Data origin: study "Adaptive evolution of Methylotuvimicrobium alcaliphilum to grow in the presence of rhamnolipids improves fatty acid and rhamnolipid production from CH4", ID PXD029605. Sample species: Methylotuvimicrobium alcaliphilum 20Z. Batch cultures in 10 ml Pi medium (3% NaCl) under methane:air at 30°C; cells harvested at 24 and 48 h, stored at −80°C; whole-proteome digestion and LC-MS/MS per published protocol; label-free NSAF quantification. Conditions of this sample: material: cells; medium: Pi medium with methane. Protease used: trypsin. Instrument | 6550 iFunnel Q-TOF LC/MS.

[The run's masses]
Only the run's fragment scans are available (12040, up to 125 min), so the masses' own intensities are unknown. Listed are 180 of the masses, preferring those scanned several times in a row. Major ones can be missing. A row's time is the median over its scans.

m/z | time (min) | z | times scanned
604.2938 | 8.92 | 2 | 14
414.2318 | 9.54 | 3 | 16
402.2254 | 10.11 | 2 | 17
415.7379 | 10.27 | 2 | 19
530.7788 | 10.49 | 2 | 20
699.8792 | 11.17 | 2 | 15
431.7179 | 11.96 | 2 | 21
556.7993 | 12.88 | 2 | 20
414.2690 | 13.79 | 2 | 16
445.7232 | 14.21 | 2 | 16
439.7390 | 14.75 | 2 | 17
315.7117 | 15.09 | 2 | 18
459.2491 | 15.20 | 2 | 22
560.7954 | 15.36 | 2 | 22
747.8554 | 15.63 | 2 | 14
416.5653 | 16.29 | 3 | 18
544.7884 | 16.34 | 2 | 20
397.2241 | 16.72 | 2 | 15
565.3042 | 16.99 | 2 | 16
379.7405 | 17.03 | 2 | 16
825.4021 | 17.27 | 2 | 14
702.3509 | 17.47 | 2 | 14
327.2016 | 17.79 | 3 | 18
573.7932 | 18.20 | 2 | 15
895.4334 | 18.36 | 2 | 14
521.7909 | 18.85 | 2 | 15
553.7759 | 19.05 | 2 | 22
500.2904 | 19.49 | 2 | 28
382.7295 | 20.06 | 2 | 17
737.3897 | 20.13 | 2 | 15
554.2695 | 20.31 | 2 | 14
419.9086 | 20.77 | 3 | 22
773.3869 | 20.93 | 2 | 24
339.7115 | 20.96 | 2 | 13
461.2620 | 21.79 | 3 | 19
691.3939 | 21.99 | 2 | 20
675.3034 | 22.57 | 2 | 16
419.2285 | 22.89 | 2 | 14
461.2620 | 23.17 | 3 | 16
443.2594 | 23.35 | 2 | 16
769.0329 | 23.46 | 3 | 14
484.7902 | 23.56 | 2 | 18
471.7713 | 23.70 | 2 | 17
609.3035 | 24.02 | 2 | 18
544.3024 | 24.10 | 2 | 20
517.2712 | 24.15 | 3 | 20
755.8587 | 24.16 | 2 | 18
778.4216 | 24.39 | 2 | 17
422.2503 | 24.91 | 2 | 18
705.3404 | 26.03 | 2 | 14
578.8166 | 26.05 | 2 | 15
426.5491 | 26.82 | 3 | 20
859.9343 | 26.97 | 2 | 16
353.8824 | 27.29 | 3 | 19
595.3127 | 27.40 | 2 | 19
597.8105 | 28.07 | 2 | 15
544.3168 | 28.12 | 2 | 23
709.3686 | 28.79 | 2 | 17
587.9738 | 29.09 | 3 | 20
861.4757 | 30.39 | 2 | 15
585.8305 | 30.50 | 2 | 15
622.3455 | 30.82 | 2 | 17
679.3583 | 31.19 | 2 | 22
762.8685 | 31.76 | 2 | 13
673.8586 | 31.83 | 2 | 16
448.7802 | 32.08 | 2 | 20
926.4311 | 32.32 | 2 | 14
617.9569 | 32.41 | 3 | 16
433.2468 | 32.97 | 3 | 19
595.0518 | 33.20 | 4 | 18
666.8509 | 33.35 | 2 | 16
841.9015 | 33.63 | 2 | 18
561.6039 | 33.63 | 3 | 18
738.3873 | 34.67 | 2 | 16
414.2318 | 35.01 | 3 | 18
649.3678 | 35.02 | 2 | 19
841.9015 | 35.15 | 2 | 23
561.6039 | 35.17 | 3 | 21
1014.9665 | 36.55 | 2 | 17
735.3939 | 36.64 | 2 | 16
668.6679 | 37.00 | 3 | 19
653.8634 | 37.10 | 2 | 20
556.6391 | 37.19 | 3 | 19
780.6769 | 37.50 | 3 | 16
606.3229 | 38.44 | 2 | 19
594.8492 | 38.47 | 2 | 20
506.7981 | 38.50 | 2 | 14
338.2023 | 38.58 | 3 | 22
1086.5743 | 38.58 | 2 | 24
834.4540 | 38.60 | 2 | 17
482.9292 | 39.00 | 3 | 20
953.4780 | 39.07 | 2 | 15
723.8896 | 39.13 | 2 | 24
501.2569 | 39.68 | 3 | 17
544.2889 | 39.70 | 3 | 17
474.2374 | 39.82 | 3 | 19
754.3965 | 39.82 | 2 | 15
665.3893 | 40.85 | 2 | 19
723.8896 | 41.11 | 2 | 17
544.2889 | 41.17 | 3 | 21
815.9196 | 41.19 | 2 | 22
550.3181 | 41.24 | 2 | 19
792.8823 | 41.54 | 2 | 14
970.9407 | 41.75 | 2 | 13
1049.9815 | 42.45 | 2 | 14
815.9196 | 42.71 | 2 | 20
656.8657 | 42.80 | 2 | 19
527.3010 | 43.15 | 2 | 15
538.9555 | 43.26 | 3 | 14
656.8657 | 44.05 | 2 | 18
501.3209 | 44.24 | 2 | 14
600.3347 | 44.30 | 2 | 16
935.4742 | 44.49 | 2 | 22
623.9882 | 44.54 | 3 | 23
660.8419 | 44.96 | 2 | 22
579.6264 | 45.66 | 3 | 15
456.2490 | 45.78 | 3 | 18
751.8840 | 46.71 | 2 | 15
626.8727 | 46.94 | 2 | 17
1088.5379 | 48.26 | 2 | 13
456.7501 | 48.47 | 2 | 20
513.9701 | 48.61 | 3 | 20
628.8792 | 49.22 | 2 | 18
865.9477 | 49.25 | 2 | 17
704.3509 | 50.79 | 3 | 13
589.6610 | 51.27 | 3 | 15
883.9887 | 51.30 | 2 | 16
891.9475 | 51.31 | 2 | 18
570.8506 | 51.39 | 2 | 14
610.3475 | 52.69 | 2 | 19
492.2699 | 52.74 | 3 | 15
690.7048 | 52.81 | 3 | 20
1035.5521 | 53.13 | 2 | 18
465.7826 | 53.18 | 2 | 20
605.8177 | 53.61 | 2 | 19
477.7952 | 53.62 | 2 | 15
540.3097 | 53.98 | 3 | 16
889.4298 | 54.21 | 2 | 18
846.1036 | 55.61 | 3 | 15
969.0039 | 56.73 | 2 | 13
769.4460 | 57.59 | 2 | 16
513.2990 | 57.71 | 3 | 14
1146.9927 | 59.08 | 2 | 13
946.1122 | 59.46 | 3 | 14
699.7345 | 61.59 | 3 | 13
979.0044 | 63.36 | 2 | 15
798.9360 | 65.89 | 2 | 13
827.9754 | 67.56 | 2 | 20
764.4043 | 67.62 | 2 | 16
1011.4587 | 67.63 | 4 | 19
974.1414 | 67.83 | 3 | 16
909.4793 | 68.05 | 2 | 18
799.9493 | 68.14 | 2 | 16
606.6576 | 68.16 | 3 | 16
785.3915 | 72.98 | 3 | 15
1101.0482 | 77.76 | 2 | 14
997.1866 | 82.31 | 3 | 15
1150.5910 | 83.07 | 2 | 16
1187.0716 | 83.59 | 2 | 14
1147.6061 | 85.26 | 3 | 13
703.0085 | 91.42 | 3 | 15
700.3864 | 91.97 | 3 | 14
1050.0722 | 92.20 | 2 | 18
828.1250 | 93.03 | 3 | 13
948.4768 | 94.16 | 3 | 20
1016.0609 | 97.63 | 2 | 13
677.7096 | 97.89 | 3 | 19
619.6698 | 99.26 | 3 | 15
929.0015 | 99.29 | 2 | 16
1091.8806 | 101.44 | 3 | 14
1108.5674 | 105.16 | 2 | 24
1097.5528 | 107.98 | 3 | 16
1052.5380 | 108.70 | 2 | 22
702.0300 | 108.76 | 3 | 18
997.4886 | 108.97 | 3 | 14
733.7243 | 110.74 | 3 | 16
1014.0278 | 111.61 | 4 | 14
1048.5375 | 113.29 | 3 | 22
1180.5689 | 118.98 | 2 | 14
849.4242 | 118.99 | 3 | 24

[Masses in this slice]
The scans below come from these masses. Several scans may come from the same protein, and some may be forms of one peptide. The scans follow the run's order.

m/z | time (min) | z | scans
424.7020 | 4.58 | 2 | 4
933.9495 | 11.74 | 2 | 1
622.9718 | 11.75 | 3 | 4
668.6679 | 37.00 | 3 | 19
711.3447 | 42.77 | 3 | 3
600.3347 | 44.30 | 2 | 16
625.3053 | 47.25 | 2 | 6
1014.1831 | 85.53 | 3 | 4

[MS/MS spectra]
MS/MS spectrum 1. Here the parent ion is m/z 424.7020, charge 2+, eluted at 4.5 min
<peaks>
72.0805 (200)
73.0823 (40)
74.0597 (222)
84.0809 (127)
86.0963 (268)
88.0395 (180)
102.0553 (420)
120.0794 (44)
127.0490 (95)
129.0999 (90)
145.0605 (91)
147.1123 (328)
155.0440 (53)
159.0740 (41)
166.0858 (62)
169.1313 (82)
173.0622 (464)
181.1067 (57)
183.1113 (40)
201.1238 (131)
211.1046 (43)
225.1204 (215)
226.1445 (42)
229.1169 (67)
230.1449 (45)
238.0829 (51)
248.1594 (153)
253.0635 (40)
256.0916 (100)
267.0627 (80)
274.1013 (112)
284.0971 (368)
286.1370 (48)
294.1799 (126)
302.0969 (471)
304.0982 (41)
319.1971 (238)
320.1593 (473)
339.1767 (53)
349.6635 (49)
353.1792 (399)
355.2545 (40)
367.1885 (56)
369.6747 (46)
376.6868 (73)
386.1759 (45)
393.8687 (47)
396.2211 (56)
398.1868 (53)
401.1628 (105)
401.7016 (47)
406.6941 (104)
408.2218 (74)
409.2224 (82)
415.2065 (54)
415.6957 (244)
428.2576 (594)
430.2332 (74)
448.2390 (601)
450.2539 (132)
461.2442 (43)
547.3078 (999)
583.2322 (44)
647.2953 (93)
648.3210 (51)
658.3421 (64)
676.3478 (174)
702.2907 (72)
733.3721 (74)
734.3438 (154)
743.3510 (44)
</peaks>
Interpreted peaks: 147.1123 is y1 +K; 248.1594 is y2 +T; 319.1971 is y3 +A; 448.2390 is y4 +E; 547.3078 is y5 +V; 676.3478 is y6 +E; 733.3721 is y7 +G; 367.1885 is y7 2+; 302.0969 is b3 +DGE; 401.1628 is b4 +V; 702.2907 is b7 +EAT; 658.3421 is y6-H2O; 155.0440 is b2-H2O; 583.2322 is b6-H2O; 88.0395 is a1; 145.0605 is a2; 274.1013 is a3; 415.6957 is precursor-H2O 2+; 201.1238 is internal EV-CO; 211.1046 is internal EV-H2O; 229.1169 is internal EV; 286.1370 is internal GEV; 72.0805 is Imm-V; 74.0597 is Imm-T; 84.0809 is Imm-K-NH3; 102.0553 is Imm-E; 73.0823 is Imm-V 13C
Leading candidate: DGEVEATK
ID confidence: 0.99
Source protein: Thioredoxin (trxA, G4T0L3)

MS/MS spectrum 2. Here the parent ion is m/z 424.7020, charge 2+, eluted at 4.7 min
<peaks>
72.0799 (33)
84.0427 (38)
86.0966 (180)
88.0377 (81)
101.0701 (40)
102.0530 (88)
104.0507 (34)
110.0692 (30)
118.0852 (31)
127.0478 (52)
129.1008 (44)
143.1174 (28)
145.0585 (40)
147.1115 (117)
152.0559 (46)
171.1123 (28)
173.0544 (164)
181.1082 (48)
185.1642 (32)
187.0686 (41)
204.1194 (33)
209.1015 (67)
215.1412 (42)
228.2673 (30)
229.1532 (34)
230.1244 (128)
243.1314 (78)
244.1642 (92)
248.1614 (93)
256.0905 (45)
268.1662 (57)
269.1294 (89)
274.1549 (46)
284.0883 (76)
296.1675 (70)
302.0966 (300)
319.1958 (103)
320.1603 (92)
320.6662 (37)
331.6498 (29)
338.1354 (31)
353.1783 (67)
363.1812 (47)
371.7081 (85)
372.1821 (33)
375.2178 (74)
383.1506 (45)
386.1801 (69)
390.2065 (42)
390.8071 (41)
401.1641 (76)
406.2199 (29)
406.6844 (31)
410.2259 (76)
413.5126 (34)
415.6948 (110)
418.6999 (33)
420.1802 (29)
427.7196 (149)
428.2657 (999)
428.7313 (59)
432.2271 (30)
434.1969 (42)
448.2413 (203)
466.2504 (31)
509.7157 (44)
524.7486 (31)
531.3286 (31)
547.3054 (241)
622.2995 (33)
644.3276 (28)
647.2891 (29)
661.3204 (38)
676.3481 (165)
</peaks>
The same precursor as scan 1 and at about the same time. Recurring here: scan 1's b3, b4, y1, y2, y3, y4, y5 and y6.
Interpreted peaks: 147.1115 is y1 +K; 248.1614 is y2 +T; 319.1958 is y3 +A; 448.2413 is y4 +E; 547.3054 is y5 +V; 274.1549 is y5 2+; 676.3481 is y6 +E; 173.0544 is b2 +DG; 302.0966 is b3 +E; 401.1641 is b4 +V; 129.1008 is y1-H2O; 284.0883 is b3-H2O; 383.1506 is b4-H2O; 88.0377 is a1; 145.0585 is a2; 415.6948 is precursor-H2O 2+; 72.0799 is Imm-V; 84.0427 is Imm-E-H2O; 102.0530 is Imm-E
Leading candidate: DGEVEATK
ID confidence: 0.99
Source protein: Thioredoxin (trxA, G4T0L3)

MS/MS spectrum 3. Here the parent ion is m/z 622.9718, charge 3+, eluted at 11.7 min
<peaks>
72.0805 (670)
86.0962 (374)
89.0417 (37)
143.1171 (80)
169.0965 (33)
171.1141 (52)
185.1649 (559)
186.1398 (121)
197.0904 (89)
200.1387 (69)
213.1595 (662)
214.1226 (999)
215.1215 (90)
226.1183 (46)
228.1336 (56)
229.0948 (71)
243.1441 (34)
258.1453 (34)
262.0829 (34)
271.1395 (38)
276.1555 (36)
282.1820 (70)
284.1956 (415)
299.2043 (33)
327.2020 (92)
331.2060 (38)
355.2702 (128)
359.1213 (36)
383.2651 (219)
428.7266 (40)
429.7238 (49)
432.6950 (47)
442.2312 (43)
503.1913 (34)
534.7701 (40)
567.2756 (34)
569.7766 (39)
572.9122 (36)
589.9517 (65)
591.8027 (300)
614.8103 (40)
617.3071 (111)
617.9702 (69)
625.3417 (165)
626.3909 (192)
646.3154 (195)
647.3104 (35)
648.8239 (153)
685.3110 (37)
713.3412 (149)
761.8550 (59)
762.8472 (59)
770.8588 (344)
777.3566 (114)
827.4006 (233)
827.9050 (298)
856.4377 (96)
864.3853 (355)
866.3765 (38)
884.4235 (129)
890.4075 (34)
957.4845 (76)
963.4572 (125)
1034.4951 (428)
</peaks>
Interpreted peaks: 331.2060 is y3 +GVR; 856.4377 is y7; 428.7266 is y7 2+; 957.4845 is y8 +T; 591.8027 is y10 2+ +PQ; 648.8239 is y11 2+ +N; 713.3412 is y12 2+ +E; 770.8588 is y13 2+ +D; 827.4006 is y14 2+ +I; 884.4235 is y15 2+ +N; 589.9517 is y15 3+; 214.1226 is b2 +VN; 327.2020 is b3 +I; 442.2312 is b4 +D; 685.3110 is b6 +EN; 534.7701 is y9-NH3 2+; 761.8550 is y13-H2O 2+; 197.0904 is b2-NH3; 299.2043 is a3; 617.3071 is precursor-NH3 3+; 200.1387 is internal NI-CO; 226.1183 is internal PQ; 228.1336 is internal NI; 359.1213 is internal DEN; 72.0805 is Imm-V; 86.0962 is Imm-L/I; 827.9050 is y14 2+ 13C
Leading candidate: VNIDENPQTPQHYGVR
ID confidence: 0.99
Source protein: Thioredoxin (trxA, G4T0L3)

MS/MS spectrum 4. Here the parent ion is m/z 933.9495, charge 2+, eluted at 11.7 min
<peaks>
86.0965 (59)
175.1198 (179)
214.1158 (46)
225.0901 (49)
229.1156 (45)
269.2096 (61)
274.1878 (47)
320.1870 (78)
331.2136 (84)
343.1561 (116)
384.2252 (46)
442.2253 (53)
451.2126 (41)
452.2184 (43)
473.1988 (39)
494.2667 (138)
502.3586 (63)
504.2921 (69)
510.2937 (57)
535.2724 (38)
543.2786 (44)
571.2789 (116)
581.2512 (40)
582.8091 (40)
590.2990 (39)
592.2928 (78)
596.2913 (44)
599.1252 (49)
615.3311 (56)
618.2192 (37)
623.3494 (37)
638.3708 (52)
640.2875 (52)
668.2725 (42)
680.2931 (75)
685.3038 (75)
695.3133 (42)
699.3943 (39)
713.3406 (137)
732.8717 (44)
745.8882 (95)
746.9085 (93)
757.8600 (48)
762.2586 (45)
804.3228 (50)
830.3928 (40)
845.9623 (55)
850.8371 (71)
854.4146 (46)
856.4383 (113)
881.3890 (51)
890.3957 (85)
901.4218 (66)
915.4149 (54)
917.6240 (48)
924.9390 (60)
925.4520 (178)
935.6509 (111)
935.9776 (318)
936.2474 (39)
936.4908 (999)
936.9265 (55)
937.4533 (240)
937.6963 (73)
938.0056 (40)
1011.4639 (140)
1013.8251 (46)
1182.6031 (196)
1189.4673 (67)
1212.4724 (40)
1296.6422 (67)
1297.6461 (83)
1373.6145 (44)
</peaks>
The same neutral mass as scan 3, at another charge and at about the same time. The peaks in common include scan 3's b2, b4, b6, y3, y7 and y12 2+.
Interpreted peaks: 175.1198 is y1 +R; 274.1878 is y2 +V; 331.2136 is y3 +G; 494.2667 is y4 +Y; 856.4383 is y7 +PQH; 543.2786 is y9 2+ +QT; 1182.6031 is y10 +P; 1296.6422 is y11 +N; 713.3406 is y12 2+ +E; 214.1158 is b2 +VN; 442.2253 is b4 +ID; 571.2789 is b5 +E; 685.3038 is b6 +N; 1011.4639 is b9 +PQT; 582.8091 is y10-H2O 2+; 924.9390 is precursor-H2O 2+; 925.4520 is precursor-NH3 2+; 86.0965 is Imm-L/I; 1297.6461 is y11 13C
Leading candidate: VNIDENPQTPQHYGVR
ID confidence: 0.99
Source protein: Thioredoxin (trxA, G4T0L3)

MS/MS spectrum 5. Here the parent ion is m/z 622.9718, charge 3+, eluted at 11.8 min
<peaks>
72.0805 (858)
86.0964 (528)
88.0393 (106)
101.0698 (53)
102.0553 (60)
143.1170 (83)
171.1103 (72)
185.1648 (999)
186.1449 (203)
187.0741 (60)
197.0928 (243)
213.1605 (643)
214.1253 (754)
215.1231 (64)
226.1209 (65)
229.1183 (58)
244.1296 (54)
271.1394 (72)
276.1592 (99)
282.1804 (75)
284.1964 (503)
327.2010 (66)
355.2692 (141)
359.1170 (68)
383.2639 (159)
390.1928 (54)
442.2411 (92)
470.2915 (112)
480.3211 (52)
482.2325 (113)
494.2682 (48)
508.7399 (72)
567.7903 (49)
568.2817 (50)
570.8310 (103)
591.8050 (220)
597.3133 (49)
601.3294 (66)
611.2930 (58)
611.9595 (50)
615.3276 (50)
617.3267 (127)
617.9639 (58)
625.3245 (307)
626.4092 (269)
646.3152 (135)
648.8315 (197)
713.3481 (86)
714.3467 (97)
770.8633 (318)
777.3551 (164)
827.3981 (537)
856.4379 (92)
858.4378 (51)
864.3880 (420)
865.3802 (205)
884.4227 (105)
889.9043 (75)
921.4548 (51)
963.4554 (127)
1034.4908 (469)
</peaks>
The same precursor as scan 3 and at about the same time. Recurring here: scan 3's b3, y7, y10 2+, y11 2+, y12 2+, y13 2+, y14 2+ and y15 2+.
Interpreted peaks: 494.2682 is y4; 856.4379 is y7 +PQH; 591.8050 is y10 2+ +PQT; 648.8315 is y11 2+ +N; 713.3481 is y12 2+ +E; 770.8633 is y13 2+ +D; 827.3981 is y14 2+ +I; 884.4227 is y15 2+ +N; 327.2010 is b3 +VNI; 197.0928 is b2-NH3; 359.1170 is internal DEN; 72.0805 is Imm-V; 86.0964 is Imm-L/I; 88.0393 is Imm-D; 101.0698 is Imm-Q; 102.0553 is Imm-E
Leading candidate: VNIDENPQTPQHYGVR
ID confidence: 0.99
Source protein: Thioredoxin (trxA, G4T0L3)

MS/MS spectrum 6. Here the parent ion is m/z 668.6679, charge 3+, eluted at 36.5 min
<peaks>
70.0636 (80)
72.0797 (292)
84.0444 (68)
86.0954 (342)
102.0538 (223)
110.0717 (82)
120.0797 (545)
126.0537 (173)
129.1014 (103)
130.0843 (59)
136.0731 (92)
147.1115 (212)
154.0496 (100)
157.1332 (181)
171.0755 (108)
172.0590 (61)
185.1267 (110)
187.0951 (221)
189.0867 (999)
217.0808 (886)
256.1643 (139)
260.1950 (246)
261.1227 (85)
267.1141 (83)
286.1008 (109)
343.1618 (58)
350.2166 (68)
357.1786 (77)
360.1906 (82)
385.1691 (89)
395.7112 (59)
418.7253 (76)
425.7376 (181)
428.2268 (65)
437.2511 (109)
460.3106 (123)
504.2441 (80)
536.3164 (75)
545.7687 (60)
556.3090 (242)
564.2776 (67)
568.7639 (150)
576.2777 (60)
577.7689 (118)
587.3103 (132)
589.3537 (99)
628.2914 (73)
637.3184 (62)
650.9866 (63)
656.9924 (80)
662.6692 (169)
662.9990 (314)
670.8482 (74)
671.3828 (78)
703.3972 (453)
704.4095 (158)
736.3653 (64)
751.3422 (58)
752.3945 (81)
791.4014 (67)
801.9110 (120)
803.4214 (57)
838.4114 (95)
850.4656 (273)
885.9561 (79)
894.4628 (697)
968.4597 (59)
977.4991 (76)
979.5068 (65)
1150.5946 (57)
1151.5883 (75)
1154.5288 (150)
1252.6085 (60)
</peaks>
Interpreted peaks: 147.1115 is y1 +K; 260.1950 is y2 +L; 460.3106 is y4 +TV; 589.3537 is y5 +E; 703.3972 is y6 +N; 850.4656 is y7 +F; 425.7376 is y7 2+; 979.5068 is y8 +E; 576.2777 is y10 2+ +DG; 1252.6085 is y11 +T; 894.4628 is y16 2+; 217.0808 is b2 +SE; 752.3945 is b7; 968.4597 is b9 +TD; 1154.5288 is b11 +GE; 577.7689 is b11 2+; 129.1014 is y1-H2O; 130.0843 is y1-NH3; 736.3653 is y13-NH3 2+; 885.9561 is y16-NH3 2+; 286.1008 is b3-H2O; 385.1691 is b4-H2O; 504.2441 is b10-H2O 2+; 568.7639 is b11-H2O 2+; 189.0867 is a2; 662.6692 is precursor-H2O 3+; 662.9990 is precursor-NH3 3+; 350.2166 is internal VLH; 437.2511 is internal SVLH; 72.0797 is Imm-V; 84.0444 is Imm-E-H2O; 86.0954 is Imm-L/I; 102.0538 is Imm-E; 110.0717 is Imm-H; 120.0797 is Imm-F
Leading candidate: SESVLHVTDGEFNETVLK
ID confidence: 0.99
Source protein: Thioredoxin (trxA, G4T0L3)

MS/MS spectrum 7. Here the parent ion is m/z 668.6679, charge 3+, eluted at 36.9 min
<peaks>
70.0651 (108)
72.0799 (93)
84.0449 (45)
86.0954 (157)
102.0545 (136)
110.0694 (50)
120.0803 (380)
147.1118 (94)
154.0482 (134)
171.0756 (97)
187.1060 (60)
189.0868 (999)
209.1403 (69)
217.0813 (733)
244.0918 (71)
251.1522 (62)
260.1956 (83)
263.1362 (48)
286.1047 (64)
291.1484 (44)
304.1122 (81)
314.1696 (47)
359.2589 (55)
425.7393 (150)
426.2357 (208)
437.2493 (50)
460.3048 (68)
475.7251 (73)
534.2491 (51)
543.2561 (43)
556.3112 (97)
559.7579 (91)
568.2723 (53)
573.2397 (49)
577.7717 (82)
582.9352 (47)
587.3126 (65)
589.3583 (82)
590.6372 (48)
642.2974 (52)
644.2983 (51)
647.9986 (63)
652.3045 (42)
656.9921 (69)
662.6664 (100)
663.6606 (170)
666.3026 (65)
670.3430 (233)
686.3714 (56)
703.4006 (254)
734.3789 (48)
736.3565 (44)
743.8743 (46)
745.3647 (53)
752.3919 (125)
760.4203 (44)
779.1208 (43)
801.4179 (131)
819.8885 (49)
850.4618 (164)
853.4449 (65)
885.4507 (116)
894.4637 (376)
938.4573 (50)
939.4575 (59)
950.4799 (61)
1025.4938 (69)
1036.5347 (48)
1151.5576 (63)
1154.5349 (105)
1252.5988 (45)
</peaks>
The same precursor as scan 6 and at about the same time. The peaks in common include scan 6's y2, y4, y5, y6, y7, y7 2+, y11 and y16 2+.
Interpreted peaks: 147.1118 is y1 +K; 260.1956 is y2 +L; 359.2589 is y3 +V; 460.3048 is y4 +T; 589.3583 is y5 +E; 703.4006 is y6 +N; 850.4618 is y7 +F; 425.7393 is y7 2+; 1036.5347 is y9 +GE; 1151.5576 is y10 +D; 1252.5988 is y11 +T; 801.4179 is y14 2+ +LHV; 894.4637 is y16 2+ +SV; 217.0813 is b2 +SE; 304.1122 is b3 +S; 752.3919 is b7; 853.4449 is b8 +T; 1025.4938 is b10 +DG; 1154.5349 is b11 +E; 577.7717 is b11 2+; 686.3714 is y6-NH3; 736.3565 is y13-NH3 2+; 885.4507 is y16-H2O 2+; 950.4799 is y17-NH3 2+; 286.1047 is b3-H2O; 734.3789 is b7-H2O; 475.7251 is b9-H2O 2+; 642.2974 is b12-H2O 2+; 189.0868 is a2; 662.6664 is precursor-H2O 3+; 187.1060 is internal SV; 244.0918 is internal NE; 251.1522 is internal LH; 437.2493 is internal SVLH; 72.0799 is Imm-V; 84.0449 is Imm-E-H2O; 86.0954 is Imm-L/I; 102.0545 is Imm-E; 110.0694 is Imm-H; 120.0803 is Imm-F
Leading candidate: SESVLHVTDGEFNETVLK
ID confidence: 0.99
Source protein: Thioredoxin (trxA, G4T0L3)

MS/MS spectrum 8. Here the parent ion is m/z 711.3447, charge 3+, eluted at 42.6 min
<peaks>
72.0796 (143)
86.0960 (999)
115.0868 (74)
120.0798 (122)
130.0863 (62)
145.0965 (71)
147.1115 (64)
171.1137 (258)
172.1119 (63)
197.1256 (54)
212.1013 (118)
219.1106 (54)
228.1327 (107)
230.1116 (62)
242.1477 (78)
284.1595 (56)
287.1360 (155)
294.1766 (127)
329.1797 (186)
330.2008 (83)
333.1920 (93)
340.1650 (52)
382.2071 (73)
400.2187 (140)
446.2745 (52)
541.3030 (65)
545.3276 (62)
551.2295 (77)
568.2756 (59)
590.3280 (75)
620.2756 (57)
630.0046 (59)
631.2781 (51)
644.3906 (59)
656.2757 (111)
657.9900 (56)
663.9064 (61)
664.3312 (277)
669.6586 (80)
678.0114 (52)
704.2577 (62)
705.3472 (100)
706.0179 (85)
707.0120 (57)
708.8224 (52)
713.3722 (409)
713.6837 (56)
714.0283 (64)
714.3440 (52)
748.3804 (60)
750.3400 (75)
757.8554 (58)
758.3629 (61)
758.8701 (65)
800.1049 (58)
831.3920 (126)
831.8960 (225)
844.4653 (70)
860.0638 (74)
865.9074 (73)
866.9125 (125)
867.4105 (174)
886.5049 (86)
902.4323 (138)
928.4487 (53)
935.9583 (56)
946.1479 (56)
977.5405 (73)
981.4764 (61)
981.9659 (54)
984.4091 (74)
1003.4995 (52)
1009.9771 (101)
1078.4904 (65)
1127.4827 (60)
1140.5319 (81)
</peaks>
Interpreted peaks: 147.1115 is y1 +K; 664.3312 is y6; 757.8554 is y14 2+; 831.3920 is y15 2+ +F; 866.9125 is y16 2+ +A; 902.4323 is y17 2+ +A; 981.4764 is y19 2+ +GT; 1009.9771 is y20 2+ +G; 171.1137 is b2 +LG; 228.1327 is b3 +G; 329.1797 is b4 +T; 400.2187 is b5 +A; 130.0863 is y1-NH3; 382.2071 is b5-H2O; 705.3472 is precursor-H2O 3+; 212.1013 is internal GTA-H2O; 219.1106 is internal AF; 230.1116 is internal GTA; 287.1360 is internal GGTA; 72.0796 is Imm-V; 86.0960 is Imm-L/I; 120.0798 is Imm-F; 758.3629 is y14 2+ 13C; 758.8701 is y14 2+ 13C2; 831.8960 is y15 2+ 13C; 867.4105 is y16 2+ 13C
Leading candidate: LGGTAAFVDAEHALDPGYAEK
ID confidence: 0.90
Source protein: Protein RecA (recA, G4T0C1)

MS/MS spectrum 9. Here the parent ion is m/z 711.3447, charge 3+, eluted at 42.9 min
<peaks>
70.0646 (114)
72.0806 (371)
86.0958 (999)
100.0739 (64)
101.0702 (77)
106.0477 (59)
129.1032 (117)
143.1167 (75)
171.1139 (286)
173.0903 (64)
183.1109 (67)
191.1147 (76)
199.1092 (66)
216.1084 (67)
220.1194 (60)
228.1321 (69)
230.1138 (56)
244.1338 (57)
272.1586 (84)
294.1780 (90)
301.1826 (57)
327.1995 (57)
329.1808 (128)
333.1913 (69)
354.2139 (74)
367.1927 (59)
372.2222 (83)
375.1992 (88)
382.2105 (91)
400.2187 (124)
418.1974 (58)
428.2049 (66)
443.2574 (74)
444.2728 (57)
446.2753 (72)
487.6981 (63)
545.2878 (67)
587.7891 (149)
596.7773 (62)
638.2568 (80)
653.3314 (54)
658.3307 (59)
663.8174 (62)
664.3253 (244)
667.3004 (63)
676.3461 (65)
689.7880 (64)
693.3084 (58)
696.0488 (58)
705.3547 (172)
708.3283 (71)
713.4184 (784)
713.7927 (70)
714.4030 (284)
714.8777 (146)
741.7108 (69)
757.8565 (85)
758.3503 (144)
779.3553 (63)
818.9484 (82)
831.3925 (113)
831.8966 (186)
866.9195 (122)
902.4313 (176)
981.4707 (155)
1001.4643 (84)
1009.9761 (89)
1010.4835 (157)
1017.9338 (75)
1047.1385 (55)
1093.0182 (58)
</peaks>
Same precursor as scan 8 and at about the same time. Shared peaks include that scan's b5, y6, y14 2+, y15 2+, y16 2+, y17 2+, y19 2+ and y20 2+.
Interpreted peaks: 664.3253 is y6; 779.3553 is y7 +D; 708.3283 is y13 2+; 757.8565 is y14 2+ +V; 831.3925 is y15 2+ +F; 866.9195 is y16 2+ +A; 902.4313 is y17 2+ +A; 981.4707 is y19 2+ +GT; 1009.9761 is y20 2+ +G; 171.1139 is b2 +LG; 228.1321 is b3 +G; 329.1808 is b4 +T; 400.2187 is b5 +A; 129.1032 is y1-H2O; 1001.4643 is y20-NH3 2+; 382.2105 is b5-H2O; 143.1167 is a2; 372.2222 is a5; 705.3547 is precursor-H2O 3+; 173.0903 is internal TA; 230.1138 is internal GTA; 70.0646 is Imm-P; 72.0806 is Imm-V; 86.0958 is Imm-L/I; 831.8966 is y15 2+ 13C; 1010.4835 is y20 2+ 13C
Leading candidate: LGGTAAFVDAEHALDPGYAEK
ID confidence: 0.99
Source protein: Protein RecA (recA, G4T0C1)

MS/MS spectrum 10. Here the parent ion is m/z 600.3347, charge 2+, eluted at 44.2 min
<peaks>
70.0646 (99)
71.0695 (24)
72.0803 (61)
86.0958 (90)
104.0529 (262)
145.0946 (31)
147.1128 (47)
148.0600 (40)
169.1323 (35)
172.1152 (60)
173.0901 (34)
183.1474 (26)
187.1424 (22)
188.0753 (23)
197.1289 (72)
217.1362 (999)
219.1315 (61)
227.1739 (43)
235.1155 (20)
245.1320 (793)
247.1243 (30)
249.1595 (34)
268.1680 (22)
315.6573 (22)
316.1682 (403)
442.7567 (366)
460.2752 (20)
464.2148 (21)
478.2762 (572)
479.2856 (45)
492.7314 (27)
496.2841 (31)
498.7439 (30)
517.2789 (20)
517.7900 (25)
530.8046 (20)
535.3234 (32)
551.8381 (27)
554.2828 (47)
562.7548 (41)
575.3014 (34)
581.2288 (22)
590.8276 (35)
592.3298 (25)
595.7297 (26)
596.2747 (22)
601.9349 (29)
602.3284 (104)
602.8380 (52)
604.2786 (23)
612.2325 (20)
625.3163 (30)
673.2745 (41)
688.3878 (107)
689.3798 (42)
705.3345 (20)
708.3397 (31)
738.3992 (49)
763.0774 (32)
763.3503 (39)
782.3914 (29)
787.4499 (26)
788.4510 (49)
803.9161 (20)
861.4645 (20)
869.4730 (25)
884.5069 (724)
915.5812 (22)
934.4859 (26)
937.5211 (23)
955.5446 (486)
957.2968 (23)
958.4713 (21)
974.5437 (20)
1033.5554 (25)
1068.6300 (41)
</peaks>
Interpreted peaks: 147.1128 is y1 +K; 460.2752 is y4 +EIA; 575.3014 is y5 +D; 688.3878 is y6 +L; 787.4499 is y7 +V; 884.5069 is y8 +P; 442.7567 is y8 2+; 955.5446 is y9 +A; 478.2762 is y9 2+; 1068.6300 is y10 +I; 245.1320 is b2 +MI; 316.1682 is b3 +A; 217.1362 is a2; 169.1323 is internal PV-CO; 197.1289 is internal PV; 554.2828 is internal PVLDE; 70.0646 is Imm-P; 72.0803 is Imm-V; 86.0958 is Imm-L/I; 104.0529 is Imm-M
Leading candidate: MIAPVLDEIAK
ID confidence: 0.99
Source protein: Thioredoxin (trxA, G4T0L3)

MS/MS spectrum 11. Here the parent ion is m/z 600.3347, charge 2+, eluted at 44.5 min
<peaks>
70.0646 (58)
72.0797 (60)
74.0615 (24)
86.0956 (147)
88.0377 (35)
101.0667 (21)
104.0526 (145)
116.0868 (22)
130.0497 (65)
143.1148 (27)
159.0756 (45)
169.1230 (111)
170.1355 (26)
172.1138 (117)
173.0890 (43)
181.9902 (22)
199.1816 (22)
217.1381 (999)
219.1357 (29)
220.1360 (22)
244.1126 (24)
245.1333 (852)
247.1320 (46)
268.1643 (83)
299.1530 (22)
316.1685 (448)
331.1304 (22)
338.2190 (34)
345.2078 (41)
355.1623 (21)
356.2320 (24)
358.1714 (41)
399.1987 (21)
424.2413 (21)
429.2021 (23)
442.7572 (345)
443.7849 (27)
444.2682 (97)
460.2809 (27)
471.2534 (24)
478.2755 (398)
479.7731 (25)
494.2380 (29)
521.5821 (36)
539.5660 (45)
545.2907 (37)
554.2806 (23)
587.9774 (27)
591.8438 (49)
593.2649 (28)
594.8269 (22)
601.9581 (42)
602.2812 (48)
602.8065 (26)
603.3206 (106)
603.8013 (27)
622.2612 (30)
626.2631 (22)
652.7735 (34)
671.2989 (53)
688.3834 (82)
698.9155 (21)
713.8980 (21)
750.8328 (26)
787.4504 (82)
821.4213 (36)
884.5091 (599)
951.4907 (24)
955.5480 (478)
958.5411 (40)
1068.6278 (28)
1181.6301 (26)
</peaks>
The same precursor as scan 10 and at about the same time. The peaks in common include scan 10's y4, y6, y7, y8, y8 2+, y9, y9 2+ and y10.
Interpreted peaks: 460.2809 is y4; 688.3834 is y6 +LD; 787.4504 is y7 +V; 884.5091 is y8 +P; 442.7572 is y8 2+; 955.5480 is y9 +A; 478.2755 is y9 2+; 1068.6278 is y10 +I; 245.1333 is b2 +MI; 316.1685 is b3 +A; 217.1381 is a2; 268.1643 is internal APV; 554.2806 is internal PVLDE; 70.0646 is Imm-P; 72.0797 is Imm-V; 86.0956 is Imm-L/I; 88.0377 is Imm-D; 104.0526 is Imm-M
Leading candidate: MIAPVLDEIAK
ID confidence: 0.99
Source protein: Thioredoxin (trxA, G4T0L3)

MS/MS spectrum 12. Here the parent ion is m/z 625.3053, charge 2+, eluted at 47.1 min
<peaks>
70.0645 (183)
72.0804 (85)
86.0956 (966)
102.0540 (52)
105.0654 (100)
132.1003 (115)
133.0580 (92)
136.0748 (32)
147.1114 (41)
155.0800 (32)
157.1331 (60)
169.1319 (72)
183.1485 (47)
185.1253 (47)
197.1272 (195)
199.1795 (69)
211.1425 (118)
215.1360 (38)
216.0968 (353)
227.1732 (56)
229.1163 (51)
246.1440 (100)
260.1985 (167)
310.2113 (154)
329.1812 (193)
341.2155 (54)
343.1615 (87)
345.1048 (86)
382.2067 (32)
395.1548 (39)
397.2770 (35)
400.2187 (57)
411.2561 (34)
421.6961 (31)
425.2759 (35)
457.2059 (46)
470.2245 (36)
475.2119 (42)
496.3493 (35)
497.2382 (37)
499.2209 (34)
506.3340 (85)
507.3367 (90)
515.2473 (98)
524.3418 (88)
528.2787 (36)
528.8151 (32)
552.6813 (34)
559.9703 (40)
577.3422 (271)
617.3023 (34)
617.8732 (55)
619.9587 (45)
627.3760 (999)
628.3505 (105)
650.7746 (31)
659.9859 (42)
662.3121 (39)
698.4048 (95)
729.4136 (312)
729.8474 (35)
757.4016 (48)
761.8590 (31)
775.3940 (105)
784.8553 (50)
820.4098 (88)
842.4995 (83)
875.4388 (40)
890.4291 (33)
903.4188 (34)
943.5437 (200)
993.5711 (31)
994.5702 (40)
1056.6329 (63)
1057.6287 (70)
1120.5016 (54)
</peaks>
Interpreted peaks: 132.1003 is y1 +I; 246.1440 is y2 +N; 475.2119 is y4 +DN; 216.0968 is b2 +SQ; 329.1812 is b3 +L; 400.2187 is b4 +A; 515.2473 is b5 +D; 662.3121 is b6 +F; 775.3940 is b7 +I; 890.4291 is b8 +D; 229.1163 is y2-NH3; 343.1615 is y3-NH3; 457.2059 is y4-H2O; 903.4188 is y8-H2O; 382.2067 is b4-H2O; 497.2382 is b5-H2O; 86.0956 is Imm-L/I
Leading candidate: SQLADFIDNNI
ID confidence: 0.99
Source protein: Thioredoxin (trxA, G4T0L3)

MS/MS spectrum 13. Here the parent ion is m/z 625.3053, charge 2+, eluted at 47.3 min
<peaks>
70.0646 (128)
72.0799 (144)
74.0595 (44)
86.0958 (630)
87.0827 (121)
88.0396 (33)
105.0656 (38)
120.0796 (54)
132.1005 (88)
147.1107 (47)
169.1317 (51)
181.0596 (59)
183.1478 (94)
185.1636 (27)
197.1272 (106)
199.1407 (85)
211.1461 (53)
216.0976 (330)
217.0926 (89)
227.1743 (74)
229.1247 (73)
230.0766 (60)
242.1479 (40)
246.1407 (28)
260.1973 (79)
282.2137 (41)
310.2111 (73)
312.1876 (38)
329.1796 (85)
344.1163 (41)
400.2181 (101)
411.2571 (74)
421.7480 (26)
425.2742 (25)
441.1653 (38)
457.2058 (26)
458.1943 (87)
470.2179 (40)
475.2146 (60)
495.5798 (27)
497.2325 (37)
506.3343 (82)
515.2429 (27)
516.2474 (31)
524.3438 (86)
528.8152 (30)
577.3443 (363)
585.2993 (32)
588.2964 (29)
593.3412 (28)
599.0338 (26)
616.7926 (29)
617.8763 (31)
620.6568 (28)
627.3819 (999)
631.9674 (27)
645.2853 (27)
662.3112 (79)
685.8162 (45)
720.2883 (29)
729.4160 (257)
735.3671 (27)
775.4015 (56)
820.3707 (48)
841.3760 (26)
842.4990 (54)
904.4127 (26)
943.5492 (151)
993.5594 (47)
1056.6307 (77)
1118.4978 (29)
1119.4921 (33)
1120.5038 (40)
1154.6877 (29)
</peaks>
Same precursor as scan 12 and at about the same time. Shared peaks include that scan's b3, b4, b5, b6, b7, y1, y2 and y4.
Interpreted peaks: 132.1005 is y1 +I; 246.1407 is y2 +N; 475.2146 is y4 +DN; 588.2964 is y5 +I; 735.3671 is y6 +F; 216.0976 is b2 +SQ; 329.1796 is b3 +L; 400.2181 is b4 +A; 515.2429 is b5 +D; 662.3112 is b6 +F; 775.4015 is b7 +I; 1118.4978 is b10 +DNN; 457.2058 is y4-H2O; 458.1943 is y4-NH3; 904.4127 is y8-NH3; 497.2325 is b5-H2O; 645.2853 is b6-NH3; 616.7926 is precursor-NH3 2+; 344.1163 is internal DNN; 86.0958 is Imm-L/I; 88.0396 is Imm-D; 120.0796 is Imm-F; 1119.4921 is b10 13C; 1120.5038 is b10 13C2
Leading candidate: SQLADFIDNNI
ID confidence: 0.99
Source protein: Thioredoxin (trxA, G4T0L3)

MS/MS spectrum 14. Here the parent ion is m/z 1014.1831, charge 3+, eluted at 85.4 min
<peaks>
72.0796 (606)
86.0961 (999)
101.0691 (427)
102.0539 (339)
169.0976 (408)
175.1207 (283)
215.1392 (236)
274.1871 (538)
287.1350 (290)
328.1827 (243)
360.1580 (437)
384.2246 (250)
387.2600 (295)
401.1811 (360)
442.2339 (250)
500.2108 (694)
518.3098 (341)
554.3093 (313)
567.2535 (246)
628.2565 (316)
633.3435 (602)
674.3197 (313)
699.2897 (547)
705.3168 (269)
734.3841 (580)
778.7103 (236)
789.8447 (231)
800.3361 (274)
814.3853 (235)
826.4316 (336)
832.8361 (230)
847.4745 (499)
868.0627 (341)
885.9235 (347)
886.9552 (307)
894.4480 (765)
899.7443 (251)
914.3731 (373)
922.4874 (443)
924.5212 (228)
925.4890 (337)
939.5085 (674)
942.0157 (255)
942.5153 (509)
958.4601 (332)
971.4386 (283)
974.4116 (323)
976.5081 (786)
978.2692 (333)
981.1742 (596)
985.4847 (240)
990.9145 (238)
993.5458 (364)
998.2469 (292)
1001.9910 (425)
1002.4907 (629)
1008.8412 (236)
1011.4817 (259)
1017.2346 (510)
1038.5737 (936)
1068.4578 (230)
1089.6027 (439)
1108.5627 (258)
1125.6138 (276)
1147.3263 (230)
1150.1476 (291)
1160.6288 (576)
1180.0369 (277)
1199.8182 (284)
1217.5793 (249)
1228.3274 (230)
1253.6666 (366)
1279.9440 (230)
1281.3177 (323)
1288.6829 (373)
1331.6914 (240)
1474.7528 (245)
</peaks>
Interpreted peaks: 175.1207 is y1 +R; 274.1871 is y2 +V; 518.3098 is y4 +ML; 633.3435 is y5 +D; 734.3841 is y6 +T; 847.4745 is y7 +I; 976.5081 is y8 +E; 1089.6027 is y9 +L; 1160.6288 is y10 +A; 1288.6829 is y11 +Q; 1474.7528 is y13 +GE; 894.4480 is y16 2+ +PDT; 958.4601 is y17 2+ +Q; 1001.9910 is y18 2+ +S; 384.2246 is b4; 826.4316 is b8; 939.5085 is b9 +L; 1038.5737 is b10 +V; 1125.6138 is b11 +S; 1253.6666 is b12 +Q; 885.9235 is y16-NH3 2+; 922.4874 is b9-NH3; 215.1392 is internal IT; 360.1580 is internal DML; 628.2565 is internal PDTGEQ; 72.0796 is Imm-V; 86.0961 is Imm-L/I; 101.0691 is Imm-Q; 102.0539 is Imm-E; 1002.4907 is y18 2+ 13C
Leading candidate: IGVNVDDLLVSQPDTGEQALEITDMLVR
ID confidence: 0.99
Source protein: Protein RecA (recA, G4T0C1)

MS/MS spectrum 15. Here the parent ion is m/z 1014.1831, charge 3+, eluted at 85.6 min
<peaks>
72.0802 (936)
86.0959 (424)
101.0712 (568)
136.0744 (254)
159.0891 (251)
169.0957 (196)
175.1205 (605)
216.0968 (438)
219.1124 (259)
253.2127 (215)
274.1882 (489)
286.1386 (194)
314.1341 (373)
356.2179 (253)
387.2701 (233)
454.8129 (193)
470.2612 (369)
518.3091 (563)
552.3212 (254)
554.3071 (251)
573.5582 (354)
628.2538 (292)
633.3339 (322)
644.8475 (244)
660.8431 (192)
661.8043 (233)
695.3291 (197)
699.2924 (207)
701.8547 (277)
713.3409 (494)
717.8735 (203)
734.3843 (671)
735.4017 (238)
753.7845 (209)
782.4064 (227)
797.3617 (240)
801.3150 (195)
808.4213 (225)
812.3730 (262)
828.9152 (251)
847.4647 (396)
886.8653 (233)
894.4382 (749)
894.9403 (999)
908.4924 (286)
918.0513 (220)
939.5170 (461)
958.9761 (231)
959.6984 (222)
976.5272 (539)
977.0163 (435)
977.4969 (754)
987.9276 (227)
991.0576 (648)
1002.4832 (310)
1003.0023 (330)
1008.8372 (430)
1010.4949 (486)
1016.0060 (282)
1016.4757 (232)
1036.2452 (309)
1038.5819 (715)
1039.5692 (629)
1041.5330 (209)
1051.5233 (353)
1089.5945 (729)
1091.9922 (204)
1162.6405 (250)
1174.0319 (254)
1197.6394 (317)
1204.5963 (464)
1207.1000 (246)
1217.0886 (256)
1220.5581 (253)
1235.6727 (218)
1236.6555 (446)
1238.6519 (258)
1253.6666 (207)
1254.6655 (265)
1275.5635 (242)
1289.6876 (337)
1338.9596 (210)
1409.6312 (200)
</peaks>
The same precursor as scan 14 and at about the same time. Shared peaks include scan 14's y2, y4, y5, y6, y7, y8, y9 and y16 2+.
Interpreted peaks: 175.1205 is y1 +R; 274.1882 is y2 +V; 387.2701 is y3 +L; 518.3091 is y4 +M; 633.3339 is y5 +D; 734.3843 is y6 +T; 847.4647 is y7 +I; 976.5272 is y8 +E; 1089.5945 is y9 +L; 644.8475 is y11 2+ +QA; 894.4382 is y16 2+; 1051.5233 is y19 2+ +VSQ; 713.3409 is b7; 939.5170 is b9 +LL; 1038.5819 is b10 +V; 1253.6666 is b12 +SQ; 695.3291 is b7-H2O; 808.4213 is b8-H2O; 1235.6727 is b12-H2O; 1236.6555 is b12-NH3; 314.1341 is internal PDT; 356.2179 is internal LEI; 628.2538 is internal PDTGEQ; 72.0802 is Imm-V; 86.0959 is Imm-L/I; 101.0712 is Imm-Q; 894.9403 is y16 2+ 13C; 1254.6655 is b12 13C
Leading candidate: IGVNVDDLLVSQPDTGEQALEITDMLVR
ID confidence: 0.99
Source protein: Protein RecA (recA, G4T0C1)

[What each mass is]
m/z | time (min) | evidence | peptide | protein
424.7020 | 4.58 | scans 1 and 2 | DGEVEATK | trxA
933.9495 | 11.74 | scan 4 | VNIDENPQTPQHYGVR | trxA
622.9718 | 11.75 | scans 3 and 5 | VNIDENPQTPQHYGVR | trxA
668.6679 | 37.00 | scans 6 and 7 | SESVLHVTDGEFNETVLK | trxA
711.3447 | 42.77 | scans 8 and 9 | LGGTAAFVDAEHALDPGYAEK | recA
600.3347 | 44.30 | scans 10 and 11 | MIAPVLDEIAK | trxA
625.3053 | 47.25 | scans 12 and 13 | SQLADFIDNNI | trxA
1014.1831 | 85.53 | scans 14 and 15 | IGVNVDDLLVSQPDTGEQALEITDMLVR | recA

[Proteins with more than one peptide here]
- Scans 1, 2, 3, 4, 5, 6, 7, 10, 11, 12 and 13: 5 peptides of Thioredoxin (trxA, G4T0L3). These scans cover residues 2-19, 38-48, 59-74, 84-91 and 98-108 of its 108 residues.
- Scans 8, 9, 14 and 15: 2 peptides of Protein RecA (recA, G4T0C1). These scans cover residues 86-134 of its 346 residues.